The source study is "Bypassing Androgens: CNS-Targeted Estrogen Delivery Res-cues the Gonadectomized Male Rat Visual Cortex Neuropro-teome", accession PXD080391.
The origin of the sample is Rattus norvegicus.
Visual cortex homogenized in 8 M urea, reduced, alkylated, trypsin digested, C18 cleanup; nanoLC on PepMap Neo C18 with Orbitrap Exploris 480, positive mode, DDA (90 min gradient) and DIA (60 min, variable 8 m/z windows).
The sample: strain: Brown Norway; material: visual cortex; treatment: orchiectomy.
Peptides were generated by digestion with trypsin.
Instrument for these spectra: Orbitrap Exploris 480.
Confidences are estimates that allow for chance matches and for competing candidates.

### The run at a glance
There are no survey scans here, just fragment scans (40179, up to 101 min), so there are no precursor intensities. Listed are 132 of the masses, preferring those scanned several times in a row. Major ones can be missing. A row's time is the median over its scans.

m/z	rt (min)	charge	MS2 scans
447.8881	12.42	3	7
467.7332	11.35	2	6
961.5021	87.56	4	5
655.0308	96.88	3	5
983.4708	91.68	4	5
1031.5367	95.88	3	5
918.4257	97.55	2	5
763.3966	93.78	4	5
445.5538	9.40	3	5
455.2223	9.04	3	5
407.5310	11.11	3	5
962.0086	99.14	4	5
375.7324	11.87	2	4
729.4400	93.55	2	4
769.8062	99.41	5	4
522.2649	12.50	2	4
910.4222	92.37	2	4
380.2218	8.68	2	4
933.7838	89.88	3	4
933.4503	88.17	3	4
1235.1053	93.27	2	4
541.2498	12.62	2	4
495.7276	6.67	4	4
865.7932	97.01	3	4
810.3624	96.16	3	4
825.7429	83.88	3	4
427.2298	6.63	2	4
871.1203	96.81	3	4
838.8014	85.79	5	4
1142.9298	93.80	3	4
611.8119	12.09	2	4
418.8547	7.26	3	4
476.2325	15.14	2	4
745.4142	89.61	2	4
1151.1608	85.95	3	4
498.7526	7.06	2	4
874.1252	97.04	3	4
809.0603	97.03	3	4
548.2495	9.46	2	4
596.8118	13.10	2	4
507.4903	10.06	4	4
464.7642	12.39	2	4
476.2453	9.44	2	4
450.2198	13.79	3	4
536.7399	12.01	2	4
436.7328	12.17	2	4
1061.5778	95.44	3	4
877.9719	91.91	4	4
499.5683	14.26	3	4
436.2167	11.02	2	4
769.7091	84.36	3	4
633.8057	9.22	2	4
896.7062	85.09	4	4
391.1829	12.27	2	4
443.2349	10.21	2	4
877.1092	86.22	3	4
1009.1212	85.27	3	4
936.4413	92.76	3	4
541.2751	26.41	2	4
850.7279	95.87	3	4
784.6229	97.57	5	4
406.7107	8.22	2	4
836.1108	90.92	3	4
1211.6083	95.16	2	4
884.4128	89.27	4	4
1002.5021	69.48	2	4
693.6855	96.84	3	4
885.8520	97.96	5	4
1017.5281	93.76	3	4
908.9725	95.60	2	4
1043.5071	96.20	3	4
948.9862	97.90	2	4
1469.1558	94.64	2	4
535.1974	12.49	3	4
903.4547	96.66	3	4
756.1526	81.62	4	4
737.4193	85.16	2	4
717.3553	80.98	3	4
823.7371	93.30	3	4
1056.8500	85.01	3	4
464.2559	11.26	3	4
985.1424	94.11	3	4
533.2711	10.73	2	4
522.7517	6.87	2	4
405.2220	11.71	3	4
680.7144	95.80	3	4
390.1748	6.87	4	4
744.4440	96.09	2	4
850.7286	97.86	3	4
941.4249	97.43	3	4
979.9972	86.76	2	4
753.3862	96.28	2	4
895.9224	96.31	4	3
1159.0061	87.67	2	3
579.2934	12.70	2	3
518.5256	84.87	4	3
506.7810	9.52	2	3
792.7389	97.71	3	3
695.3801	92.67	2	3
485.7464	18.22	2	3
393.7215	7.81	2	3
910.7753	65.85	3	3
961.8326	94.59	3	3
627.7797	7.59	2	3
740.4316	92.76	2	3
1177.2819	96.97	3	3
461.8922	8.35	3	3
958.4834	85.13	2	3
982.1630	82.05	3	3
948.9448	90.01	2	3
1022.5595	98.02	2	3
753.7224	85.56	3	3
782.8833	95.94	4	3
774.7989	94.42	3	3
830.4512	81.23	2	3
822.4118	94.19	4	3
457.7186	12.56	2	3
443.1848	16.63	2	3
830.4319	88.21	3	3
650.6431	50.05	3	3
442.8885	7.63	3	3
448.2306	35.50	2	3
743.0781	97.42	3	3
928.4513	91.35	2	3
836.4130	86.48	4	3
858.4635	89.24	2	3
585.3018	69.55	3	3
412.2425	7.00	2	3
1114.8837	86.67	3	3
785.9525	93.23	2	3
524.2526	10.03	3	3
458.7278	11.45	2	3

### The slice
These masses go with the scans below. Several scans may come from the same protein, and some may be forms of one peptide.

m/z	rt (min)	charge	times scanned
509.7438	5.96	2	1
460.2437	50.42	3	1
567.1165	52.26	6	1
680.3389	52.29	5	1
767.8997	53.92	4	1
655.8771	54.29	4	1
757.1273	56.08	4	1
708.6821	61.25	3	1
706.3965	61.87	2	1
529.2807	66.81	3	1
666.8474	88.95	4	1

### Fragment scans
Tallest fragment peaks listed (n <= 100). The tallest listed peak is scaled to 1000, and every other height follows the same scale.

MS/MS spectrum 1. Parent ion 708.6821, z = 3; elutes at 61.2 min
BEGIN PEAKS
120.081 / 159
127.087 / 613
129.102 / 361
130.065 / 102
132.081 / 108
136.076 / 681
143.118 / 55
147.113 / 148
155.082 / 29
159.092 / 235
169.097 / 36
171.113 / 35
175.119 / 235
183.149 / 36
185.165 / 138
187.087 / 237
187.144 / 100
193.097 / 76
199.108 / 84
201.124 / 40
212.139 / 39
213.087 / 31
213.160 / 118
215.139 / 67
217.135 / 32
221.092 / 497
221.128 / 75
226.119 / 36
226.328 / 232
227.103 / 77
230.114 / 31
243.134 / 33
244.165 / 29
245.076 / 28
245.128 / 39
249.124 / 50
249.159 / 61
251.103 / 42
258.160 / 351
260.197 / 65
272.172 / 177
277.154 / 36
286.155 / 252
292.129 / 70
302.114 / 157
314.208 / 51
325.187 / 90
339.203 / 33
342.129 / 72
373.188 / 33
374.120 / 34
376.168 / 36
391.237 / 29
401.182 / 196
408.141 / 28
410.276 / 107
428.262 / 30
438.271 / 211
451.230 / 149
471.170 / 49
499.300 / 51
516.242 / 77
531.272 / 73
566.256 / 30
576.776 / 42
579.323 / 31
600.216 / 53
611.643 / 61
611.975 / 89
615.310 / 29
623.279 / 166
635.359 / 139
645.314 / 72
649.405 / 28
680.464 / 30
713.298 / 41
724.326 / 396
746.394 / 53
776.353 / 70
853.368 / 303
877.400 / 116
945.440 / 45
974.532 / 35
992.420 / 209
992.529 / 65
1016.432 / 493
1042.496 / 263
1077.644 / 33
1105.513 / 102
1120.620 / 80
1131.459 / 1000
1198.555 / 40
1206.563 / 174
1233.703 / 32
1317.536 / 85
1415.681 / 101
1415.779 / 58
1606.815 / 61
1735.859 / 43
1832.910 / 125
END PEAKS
Peak identities: 147.113: y1 | 260.197: y2 | 391.237: y3 | 635.359: y5 | 992.529: y8 | 1120.620: y9 | 1233.703: y10 | 746.394: y12^2 | 1606.815: y13 | 1735.859: y14 | 1832.910: y15 | 611.643: y15^3 | 221.092: b2 | 292.129: b3 | 129.102: y1-18 | 193.097: a2 | 120.081: immonium F | 136.076: immonium Y | 611.975: y15^3 isotope
Top hit: YGAPEDEELKTQQPFMLK, probability 99%
Source protein: Tubulin-specific chaperone E (Tbce, Q5FVQ9)
Further peaks fit a co-eluting peptide: VWDYETGDFER (2+, m/z 708.81): 175.119: y1 | 286.155: b2 | 401.182: b3 | 451.230: y3 | 566.256: y4 | 623.279: y5 | 724.326: y6 | 853.368: y7 | 1016.432: y8 | 1131.459: y9 | 1317.536: y10

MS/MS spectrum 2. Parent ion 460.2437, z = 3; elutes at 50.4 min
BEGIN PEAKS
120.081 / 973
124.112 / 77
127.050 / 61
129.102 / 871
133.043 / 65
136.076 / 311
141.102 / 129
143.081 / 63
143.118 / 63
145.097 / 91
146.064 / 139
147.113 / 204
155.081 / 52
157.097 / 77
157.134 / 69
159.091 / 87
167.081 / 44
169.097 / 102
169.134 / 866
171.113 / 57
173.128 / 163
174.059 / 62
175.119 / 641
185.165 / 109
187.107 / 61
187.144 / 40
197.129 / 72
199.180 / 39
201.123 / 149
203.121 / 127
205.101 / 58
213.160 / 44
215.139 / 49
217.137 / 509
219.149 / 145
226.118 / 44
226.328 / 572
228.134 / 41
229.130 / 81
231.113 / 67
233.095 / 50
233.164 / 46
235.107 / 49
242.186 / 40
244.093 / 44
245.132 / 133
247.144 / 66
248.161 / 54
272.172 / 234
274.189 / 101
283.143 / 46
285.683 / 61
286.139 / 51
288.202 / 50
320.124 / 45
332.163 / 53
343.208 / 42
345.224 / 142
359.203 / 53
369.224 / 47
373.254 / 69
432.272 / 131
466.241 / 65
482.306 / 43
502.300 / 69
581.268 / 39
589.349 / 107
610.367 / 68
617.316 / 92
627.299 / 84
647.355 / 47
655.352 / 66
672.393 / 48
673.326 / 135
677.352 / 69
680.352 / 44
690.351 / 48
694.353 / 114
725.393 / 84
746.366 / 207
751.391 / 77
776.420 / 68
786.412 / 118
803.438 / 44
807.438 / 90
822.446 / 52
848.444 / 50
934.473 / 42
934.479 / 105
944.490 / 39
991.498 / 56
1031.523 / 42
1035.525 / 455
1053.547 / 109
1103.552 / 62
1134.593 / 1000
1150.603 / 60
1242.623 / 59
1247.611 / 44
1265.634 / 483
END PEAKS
Peak identities: 175.119: y1 | 690.351: y5 | 803.438: y6 | 934.479: y7 | 1035.525: y8 | 1134.593: y9 | 1265.634: y10 | 245.132: b2 | 673.326: y5-17 | 786.412: y6-17 | 217.137: a2 | 332.163: internal MVT
Top hit: LMVTMLTERER, probability 99%
Source protein: Liprin-alpha-3 (Ppfia3, Q91Z79)
Further peaks fit a co-eluting peptide: LKNEIPNSHILDQYR (4+, m/z 460.75): 242.186: b2 | 466.241: y3 | 581.268: y4 | 694.353: y5 | 807.438: y6 | 944.490: y7 | 1031.523: y8 | 1242.623: y10

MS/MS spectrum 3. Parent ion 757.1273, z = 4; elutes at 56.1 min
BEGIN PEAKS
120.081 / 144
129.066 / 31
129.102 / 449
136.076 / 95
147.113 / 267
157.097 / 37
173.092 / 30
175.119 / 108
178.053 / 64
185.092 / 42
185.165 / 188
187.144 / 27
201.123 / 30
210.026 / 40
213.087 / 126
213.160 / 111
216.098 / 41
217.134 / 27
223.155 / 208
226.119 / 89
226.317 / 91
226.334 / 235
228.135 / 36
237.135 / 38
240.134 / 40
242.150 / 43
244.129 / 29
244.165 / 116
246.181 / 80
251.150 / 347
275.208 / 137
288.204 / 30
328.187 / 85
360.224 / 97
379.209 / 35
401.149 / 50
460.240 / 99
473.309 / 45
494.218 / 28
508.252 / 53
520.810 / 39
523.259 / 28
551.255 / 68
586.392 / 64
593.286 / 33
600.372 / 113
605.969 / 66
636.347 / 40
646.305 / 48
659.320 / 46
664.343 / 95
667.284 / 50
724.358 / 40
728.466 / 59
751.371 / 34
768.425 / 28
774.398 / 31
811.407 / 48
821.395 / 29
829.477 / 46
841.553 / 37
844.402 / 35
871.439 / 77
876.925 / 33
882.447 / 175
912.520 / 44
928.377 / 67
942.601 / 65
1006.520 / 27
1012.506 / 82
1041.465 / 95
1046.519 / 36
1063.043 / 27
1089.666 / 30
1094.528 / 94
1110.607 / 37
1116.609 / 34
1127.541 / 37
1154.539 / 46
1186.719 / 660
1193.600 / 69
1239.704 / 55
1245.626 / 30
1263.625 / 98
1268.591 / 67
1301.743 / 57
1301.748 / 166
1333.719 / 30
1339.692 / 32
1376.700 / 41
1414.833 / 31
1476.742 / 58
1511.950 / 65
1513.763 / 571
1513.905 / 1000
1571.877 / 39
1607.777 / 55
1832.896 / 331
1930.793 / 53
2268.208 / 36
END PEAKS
Peak identities: 147.113: y1 | 460.240: y4 | 646.305: y6 | 774.398: y7 | 1012.506: y9 | 1127.541: y10 | 1339.692: y12 | 1476.742: y13 | 1607.777: y14 | 1832.896: y16 | 871.439: y23^3 | 551.255: b6 | 664.343: b7 | 811.407: b8 | 882.447: b9 | 1094.528: b11 | 1193.600: b12 | 751.371: b21^3 | 129.102: y1-18 | 173.092: y3-18^2 | 523.259: a6 | 636.347: a7 | 120.081: immonium F
Top hit: GGAEVHIFAPDVPQMHVIDHTKGEPSEK, probability 99%
Source protein: ES1 protein homolog, mitochondrial (P56571)
Further peaks fit a co-eluting peptide: VLDPFTIKPLDKK (2+, m/z 757.45): 213.160: b2 | 275.208: y2 | 328.187: b3 | 600.372: y5 | 728.466: y6 | 841.553: y7 | 942.601: y8 | 1089.666: y9 | 1186.719: y10 | 1239.704: b11 | 1301.748: y11 | 1414.833: y12

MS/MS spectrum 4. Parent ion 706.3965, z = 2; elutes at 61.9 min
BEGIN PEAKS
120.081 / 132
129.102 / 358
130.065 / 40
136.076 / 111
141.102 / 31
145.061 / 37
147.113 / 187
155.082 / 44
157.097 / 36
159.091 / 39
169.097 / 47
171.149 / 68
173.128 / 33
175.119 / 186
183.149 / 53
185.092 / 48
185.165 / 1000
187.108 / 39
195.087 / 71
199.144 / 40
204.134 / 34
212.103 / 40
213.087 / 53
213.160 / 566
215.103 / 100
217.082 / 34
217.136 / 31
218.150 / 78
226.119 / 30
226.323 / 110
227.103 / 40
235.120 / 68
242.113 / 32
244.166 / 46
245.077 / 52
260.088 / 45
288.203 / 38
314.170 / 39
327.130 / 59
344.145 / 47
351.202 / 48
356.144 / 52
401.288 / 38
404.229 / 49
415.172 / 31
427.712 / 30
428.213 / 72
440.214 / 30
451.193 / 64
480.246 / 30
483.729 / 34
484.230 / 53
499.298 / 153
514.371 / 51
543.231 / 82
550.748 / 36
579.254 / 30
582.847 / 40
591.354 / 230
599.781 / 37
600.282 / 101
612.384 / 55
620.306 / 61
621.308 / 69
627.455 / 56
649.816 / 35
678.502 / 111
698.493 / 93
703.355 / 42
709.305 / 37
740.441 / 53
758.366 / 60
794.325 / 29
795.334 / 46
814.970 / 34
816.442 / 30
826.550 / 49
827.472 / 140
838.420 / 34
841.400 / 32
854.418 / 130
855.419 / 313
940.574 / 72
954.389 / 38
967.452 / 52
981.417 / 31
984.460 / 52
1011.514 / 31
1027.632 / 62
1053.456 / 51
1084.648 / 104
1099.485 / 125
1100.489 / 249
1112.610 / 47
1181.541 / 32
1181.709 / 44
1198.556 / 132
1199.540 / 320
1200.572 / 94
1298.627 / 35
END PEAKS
Peak identities: 175.119: y1 | 499.298: y5 | 612.384: y6 | 740.441: y7 | 827.472: y8 | 1112.610: y11 | 213.160: b2 | 185.165: a2 | 226.119: internal PAG | 260.088: internal SGD
Top hit: VLSGDLSQLPAGVR, probability 99%
Source protein: Phosphoenolpyruvate carboxykinase [GTP], mitochondrial (Pck2, F1LQJ7)

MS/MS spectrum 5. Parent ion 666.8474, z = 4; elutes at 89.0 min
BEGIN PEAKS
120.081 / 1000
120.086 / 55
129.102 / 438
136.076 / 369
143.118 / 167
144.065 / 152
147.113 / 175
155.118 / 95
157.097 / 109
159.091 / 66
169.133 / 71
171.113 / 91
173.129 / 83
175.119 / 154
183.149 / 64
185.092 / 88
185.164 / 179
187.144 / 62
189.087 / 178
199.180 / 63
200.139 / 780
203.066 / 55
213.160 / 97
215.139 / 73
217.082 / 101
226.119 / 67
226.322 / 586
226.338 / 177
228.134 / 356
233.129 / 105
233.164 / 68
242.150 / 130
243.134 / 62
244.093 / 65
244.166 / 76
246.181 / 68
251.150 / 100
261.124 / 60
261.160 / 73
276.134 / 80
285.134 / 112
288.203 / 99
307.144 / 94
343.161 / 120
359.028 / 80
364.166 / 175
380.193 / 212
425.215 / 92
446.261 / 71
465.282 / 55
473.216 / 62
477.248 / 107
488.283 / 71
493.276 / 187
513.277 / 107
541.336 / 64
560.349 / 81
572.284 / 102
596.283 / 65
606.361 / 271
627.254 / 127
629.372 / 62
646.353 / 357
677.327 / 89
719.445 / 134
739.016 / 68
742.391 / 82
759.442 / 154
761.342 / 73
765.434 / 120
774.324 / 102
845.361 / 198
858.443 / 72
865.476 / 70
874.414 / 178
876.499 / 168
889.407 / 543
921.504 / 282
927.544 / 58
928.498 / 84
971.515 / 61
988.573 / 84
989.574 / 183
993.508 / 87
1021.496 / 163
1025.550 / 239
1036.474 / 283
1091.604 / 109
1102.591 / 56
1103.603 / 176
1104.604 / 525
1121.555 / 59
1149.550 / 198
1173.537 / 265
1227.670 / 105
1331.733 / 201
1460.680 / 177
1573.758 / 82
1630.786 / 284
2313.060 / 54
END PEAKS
Peak identities: 147.113: y1 | 307.144: y2 | 364.166: y3 | 477.248: y4 | 677.327: y6 | 889.407: y8 | 1036.474: y9 | 1173.537: y10 | 1460.680: y13 | 1573.758: y14 | 1630.786: y15 | 243.134: b2 | 380.193: b3 | 493.276: b4 | 606.361: b5 | 719.445: b6 | 921.504: b8 | 1091.604: b10 | 129.102: y1-18 | 1021.496: y19-17^2 | 215.139: a2 | 465.282: a4 | 425.215: internal SSIH | 120.081: immonium F
Top hit: LEHLLLSDIGLSSIHFPDAEIGC[Carbamidomethyl]K, probability 99%
Source protein: Tubulin-specific chaperone E (Tbce, Q5FVQ9)
Further peaks fit a co-eluting peptide: HNIM[Oxidation]DFAMPYFIQVMK (3+, m/z 667.65): 627.254: b5 | 765.434: y6 | 774.324: b6 | 845.361: b7 | 928.498: y7 | 1025.550: y8

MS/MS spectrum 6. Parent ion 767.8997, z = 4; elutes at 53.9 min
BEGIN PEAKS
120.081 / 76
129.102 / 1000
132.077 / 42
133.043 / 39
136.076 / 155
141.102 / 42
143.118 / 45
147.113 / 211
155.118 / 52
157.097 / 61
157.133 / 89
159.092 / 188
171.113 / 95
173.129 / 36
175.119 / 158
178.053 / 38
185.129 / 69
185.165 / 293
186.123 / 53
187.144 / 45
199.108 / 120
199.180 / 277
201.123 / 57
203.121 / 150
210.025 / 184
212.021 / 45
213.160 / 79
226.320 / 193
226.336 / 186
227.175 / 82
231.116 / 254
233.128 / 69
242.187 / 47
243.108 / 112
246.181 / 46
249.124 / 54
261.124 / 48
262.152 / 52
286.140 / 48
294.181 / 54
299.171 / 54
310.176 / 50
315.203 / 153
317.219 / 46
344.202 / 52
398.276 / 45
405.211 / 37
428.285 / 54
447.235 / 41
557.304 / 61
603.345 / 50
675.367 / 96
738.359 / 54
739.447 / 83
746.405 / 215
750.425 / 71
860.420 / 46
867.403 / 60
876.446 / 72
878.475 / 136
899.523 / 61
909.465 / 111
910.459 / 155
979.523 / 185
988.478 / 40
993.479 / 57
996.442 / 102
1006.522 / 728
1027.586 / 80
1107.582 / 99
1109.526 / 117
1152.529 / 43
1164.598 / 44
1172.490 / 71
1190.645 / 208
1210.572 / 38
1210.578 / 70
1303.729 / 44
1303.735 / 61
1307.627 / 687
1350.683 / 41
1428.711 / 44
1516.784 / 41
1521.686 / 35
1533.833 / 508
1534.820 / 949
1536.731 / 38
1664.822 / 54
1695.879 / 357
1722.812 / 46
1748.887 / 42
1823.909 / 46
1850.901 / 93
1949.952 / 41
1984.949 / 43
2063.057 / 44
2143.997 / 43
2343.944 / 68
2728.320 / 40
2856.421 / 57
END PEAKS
Peak identities: 147.113: y1 | 246.181: y2 | 317.219: y3 | 675.367: y7 | 746.405: y8 | 909.465: y9 | 1006.522: y10 | 2143.997: y20 | 2728.320: y26 | 2856.421: y27 | 1428.711: y27^2 | 213.160: b2 | 398.276: b4 | 1748.887: b17 | 2063.057: b19 | 129.102: y1-18 | 185.165: a2 | 286.140: internal GVE | 136.076: immonium Y | 159.092: immonium W
Top hit: VIKGVEVTVGHEQEEGGKWPYAGTAEAVK, probability 90%
Source protein: ES1 protein homolog, mitochondrial (P56571)

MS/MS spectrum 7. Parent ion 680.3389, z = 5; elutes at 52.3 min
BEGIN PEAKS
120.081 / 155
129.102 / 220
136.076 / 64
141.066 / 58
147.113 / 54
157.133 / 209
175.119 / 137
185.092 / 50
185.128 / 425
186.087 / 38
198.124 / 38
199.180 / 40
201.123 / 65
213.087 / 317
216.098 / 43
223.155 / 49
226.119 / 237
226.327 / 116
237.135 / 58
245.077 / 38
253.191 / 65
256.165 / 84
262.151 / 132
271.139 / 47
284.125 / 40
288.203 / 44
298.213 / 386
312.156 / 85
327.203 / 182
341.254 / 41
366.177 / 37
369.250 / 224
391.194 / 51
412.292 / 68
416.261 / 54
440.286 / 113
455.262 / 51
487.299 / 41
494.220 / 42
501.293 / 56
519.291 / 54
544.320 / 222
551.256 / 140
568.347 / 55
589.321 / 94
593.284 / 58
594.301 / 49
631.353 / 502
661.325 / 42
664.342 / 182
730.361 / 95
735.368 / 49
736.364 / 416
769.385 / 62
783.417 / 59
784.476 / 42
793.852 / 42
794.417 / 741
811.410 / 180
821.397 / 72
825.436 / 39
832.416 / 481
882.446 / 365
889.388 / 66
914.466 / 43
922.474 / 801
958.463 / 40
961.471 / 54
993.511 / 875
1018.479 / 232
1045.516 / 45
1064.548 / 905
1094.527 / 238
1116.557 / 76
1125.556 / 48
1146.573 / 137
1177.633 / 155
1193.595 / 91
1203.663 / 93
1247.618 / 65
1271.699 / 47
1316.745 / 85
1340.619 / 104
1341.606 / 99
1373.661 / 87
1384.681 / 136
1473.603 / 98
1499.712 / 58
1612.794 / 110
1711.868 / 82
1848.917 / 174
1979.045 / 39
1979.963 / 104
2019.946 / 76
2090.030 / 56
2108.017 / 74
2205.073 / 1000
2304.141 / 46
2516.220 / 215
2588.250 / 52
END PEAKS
Compared with scan 3, the neutral mass is about 372.18 Da heavier. The peaks in common include that scan's b6, b7, b8, b9, b11 and b12. Moved by the same mass: that scan's y1 to 519.291 (y4 here), y4 to 832.416 (y7 here), y6 to 1018.479 (y9 here), y7 to 1146.573 (y10 here), y9 to 1384.681 (y12 here).
Peak identities: 175.119: y1 | 262.151: y2 | 391.194: y3 | 519.291: y4 | 735.368: y6 | 832.416: y7 | 1018.479: y9 | 1146.573: y10 | 1247.618: y11 | 1384.681: y12 | 1499.712: y13 | 1612.794: y14 | 1711.868: y15 | 1848.917: y16 | 1979.963: y17 | 2108.017: y18 | 2205.073: y19 | 2304.141: y20 | 2516.220: y22 | 186.087: b3 | 551.256: b6 | 664.342: b7 | 811.410: b8 | 882.446: b9 | 1094.527: b11 | 1193.595: b12 | 1045.516: y18-18^2 | 783.417: a8 | 284.125: internal APD | 312.156: internal PDV | 366.177: internal EVH | 494.220: internal PQMH | 593.284: internal PQMHV | 120.081: immonium F
Top hit: GGAEVHIFAPDVPQMHVIDHTKGEPSEKESR, probability 99%
Source protein: ES1 protein homolog, mitochondrial (P56571)

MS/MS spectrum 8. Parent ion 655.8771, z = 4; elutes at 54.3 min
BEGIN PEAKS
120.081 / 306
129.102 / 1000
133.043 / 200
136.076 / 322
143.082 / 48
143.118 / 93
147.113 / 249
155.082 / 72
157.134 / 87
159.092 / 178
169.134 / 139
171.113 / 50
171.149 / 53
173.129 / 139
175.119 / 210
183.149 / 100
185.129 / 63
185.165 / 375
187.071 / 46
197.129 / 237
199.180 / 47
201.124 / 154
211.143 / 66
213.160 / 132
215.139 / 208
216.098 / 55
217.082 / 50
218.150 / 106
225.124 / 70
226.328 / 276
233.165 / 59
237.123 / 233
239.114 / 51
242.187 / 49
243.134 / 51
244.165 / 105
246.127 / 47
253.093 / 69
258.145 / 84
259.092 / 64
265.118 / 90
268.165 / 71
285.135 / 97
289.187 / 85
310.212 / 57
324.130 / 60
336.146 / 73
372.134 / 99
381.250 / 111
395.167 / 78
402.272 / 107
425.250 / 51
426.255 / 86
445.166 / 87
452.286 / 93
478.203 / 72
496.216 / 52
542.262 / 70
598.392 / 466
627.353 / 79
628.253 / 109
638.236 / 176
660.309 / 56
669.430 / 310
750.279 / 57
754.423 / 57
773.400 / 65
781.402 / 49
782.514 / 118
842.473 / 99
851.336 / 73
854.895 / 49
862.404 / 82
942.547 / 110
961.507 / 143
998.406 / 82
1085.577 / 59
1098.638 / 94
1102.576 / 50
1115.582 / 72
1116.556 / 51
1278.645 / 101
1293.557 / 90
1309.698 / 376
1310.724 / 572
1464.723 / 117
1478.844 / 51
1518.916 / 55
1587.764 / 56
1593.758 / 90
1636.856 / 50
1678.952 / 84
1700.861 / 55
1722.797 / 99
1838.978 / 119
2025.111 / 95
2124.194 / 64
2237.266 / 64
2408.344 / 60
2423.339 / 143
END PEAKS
Peak identities: 147.113: y1 | 218.150: y2 | 289.187: y3 | 402.272: y4 | 598.392: y6 | 669.430: y7 | 782.514: y8 | 942.547: y9 | 1102.576: y10 | 2408.344: y22 | 213.160: b2 | 754.423: b6 | 1518.916: b14 | 1678.952: b15 | 1838.978: b16 | 129.102: y1-18 | 201.124: y2-17 | 452.286: b4-18 | 185.165: a2 | 268.165: internal PIG | 310.212: internal PVL | 381.250: internal PIGL | 120.081: immonium F | 133.043: immonium C(cam)
Top hit: VLKEFHGAKKPIGLC[Carbamidomethyl]C[Carbamidomethyl]IAPVLAAK, probability 90%
Source protein: ES1 protein homolog, mitochondrial (P56571)

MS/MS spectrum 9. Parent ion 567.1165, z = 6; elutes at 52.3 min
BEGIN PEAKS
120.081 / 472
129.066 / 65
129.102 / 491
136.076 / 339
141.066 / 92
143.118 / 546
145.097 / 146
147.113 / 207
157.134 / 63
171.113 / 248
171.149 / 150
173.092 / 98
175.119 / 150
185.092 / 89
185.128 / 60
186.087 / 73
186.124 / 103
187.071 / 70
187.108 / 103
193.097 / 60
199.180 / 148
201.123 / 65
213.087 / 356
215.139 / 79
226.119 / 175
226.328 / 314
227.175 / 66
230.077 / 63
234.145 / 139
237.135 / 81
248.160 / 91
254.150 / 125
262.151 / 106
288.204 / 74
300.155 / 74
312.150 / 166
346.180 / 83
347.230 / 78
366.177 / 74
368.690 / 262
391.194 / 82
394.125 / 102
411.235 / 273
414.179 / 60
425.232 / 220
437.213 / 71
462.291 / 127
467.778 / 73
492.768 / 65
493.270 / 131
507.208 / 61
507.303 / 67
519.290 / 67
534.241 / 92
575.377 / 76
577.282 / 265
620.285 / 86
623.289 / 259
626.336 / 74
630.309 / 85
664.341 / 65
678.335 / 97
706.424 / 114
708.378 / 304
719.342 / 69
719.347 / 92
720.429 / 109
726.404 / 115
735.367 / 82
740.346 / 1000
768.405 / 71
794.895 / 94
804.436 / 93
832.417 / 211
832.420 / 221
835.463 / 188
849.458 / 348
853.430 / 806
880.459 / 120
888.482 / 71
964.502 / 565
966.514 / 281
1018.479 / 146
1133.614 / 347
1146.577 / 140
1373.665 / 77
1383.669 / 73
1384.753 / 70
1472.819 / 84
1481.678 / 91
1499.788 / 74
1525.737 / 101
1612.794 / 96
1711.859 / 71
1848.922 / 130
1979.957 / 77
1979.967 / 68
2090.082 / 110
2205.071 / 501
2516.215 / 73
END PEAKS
Same neutral mass as scan 7, at another charge and at about the same time. Recurring here: scan 7's y9, y10, y14, y15, y16, y17, y19 and y22.
Peak identities: 175.119: y1 | 262.151: y2 | 391.194: y3 | 519.290: y4 | 735.367: y6 | 832.417: y7 | 1018.479: y9 | 1146.577: y10 | 1612.794: y14 | 1711.859: y15 | 1848.922: y16 | 1979.957: y17 | 2205.071: y19 | 2516.215: y22 | 186.087: b3 | 664.341: b7 | 120.081: immonium F
Top hit: GGAEVHIFAPDVPQMHVIDHTKGEPSEKESR, probability 99%
Source protein: ES1 protein homolog, mitochondrial (P56571)
Further peaks fit a co-eluting peptide: DNGKHALIIYDDLSK (3+, m/z 567.97): 147.113: y1 | 230.077: b2 | 234.145: y2 | 347.230: y3 | 577.282: y5 | 623.289: b6 | 740.346: y6 | 849.458: b8 | 853.430: y7 | 966.514: y8 | 1472.819: y13

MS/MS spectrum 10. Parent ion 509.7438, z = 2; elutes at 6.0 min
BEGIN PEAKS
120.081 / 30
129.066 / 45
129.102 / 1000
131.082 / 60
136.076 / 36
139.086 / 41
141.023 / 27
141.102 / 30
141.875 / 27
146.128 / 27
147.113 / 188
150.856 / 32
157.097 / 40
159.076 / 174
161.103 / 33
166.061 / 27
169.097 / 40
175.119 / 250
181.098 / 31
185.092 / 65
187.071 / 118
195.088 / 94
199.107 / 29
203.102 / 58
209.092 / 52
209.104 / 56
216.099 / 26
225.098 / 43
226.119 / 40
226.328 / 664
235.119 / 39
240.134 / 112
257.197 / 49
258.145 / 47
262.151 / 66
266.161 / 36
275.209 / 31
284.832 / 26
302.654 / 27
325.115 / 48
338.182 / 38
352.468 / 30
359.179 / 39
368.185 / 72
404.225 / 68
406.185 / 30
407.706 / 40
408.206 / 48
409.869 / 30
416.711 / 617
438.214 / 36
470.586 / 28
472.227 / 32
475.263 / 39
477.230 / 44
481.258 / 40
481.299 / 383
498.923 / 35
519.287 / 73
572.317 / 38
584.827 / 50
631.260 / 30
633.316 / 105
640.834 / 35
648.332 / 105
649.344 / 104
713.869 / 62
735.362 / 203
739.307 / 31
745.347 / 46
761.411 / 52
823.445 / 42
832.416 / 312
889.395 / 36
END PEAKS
Compared with scan 9, the neutral mass is about 2379.18 Da lighter. The peaks in common include that scan's y1, y2, y4, y6 and y7.
Peak identities: 175.119: y1 | 262.151: y2 | 519.287: y4 | 648.332: y5 | 735.362: y6 | 368.185: y6^2 | 832.416: y7 | 416.711: y7^2 | 187.071: b2 | 359.179: y6-18^2 | 407.706: y7-18^2 | 472.227: y8-18^2 | 159.076: a2
Top hit: GEPSEKESR, probability 99%
Source protein: ES1 protein homolog, mitochondrial (P56571)

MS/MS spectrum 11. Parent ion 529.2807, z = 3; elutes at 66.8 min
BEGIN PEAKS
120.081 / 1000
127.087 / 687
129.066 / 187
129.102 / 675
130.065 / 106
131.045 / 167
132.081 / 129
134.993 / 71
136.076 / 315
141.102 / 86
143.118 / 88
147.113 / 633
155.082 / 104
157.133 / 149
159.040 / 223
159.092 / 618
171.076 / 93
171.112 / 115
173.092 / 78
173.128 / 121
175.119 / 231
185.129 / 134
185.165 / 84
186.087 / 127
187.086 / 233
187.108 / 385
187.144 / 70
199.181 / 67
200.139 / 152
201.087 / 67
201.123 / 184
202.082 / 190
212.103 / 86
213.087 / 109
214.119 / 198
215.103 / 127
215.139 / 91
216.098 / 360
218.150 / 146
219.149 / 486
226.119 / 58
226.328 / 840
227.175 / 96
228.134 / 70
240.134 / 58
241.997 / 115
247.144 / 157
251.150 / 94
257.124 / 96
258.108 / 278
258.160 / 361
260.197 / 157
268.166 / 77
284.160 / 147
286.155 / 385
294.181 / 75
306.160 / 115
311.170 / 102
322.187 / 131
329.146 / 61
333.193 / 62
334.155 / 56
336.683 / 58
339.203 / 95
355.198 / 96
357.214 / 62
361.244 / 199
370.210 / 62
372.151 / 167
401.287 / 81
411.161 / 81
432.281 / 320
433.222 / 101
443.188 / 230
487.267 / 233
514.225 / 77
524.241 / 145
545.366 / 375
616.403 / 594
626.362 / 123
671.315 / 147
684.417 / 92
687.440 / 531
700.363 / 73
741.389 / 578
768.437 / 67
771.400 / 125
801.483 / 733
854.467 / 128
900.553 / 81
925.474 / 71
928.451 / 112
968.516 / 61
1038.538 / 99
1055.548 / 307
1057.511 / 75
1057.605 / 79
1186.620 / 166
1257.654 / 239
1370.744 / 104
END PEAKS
Peak identities: 147.113: y1 | 333.193: y2 | 487.267: y4 | 768.437: y7 | 1186.620: y10 | 1257.654: y11 | 1370.744: y12 | 216.098: b2 | 129.102: y1-18 | 311.170: b3-18 | 159.092: immonium W
Top hit: TNLAMMRPALPGWK, probability 90%
Source protein: Phosphoenolpyruvate carboxykinase [GTP], mitochondrial (Pck2, F1LQJ7)

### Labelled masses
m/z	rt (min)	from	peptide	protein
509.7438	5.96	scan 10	GEPSEKESR	ES1 protein homolog, mitochondrial (P56571)
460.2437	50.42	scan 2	LMVTMLTERER	Ppfia3
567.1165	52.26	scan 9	GGAEVHIFAPDVPQMHVIDHTKGEPSEKESR	ES1 protein homolog, mitochondrial (P56571)
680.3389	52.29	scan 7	GGAEVHIFAPDVPQMHVIDHTKGEPSEKESR	ES1 protein homolog, mitochondrial (P56571)
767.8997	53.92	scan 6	VIKGVEVTVGHEQEEGGKWPYAGTAEAVK	ES1 protein homolog, mitochondrial (P56571)
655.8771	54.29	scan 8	VLKEFHGAKKPIGLC[Carbamidomethyl]C[Carbamidomethyl]IAPVLAAK	ES1 protein homolog, mitochondrial (P56571)
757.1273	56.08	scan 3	GGAEVHIFAPDVPQMHVIDHTKGEPSEK	ES1 protein homolog, mitochondrial (P56571)
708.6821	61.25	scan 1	YGAPEDEELKTQQPFMLK	Tbce
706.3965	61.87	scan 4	VLSGDLSQLPAGVR	Pck2
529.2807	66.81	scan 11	TNLAMMRPALPGWK	Pck2
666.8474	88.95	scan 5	LEHLLLSDIGLSSIHFPDAEIGC[Carbamidomethyl]K	Tbce

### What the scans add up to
- Scans 1 and 5: 2 peptides of Tubulin-specific chaperone E (Tbce, Q5FVQ9). These scans cover residues 280-303 and 422-439 of its 524 residues.
- Scans 3, 6, 7, 8, 9 and 10: 5 peptides of ES1 protein homolog, mitochondrial (P56571). These scans cover residues 71-101 and 160-212 of its 266 residues.
- Scans 4 and 11: 2 peptides of Phosphoenolpyruvate carboxykinase [GTP], mitochondrial (Pck2, F1LQJ7). These scans cover residues 59-72 and 336-349 of its 667 residues.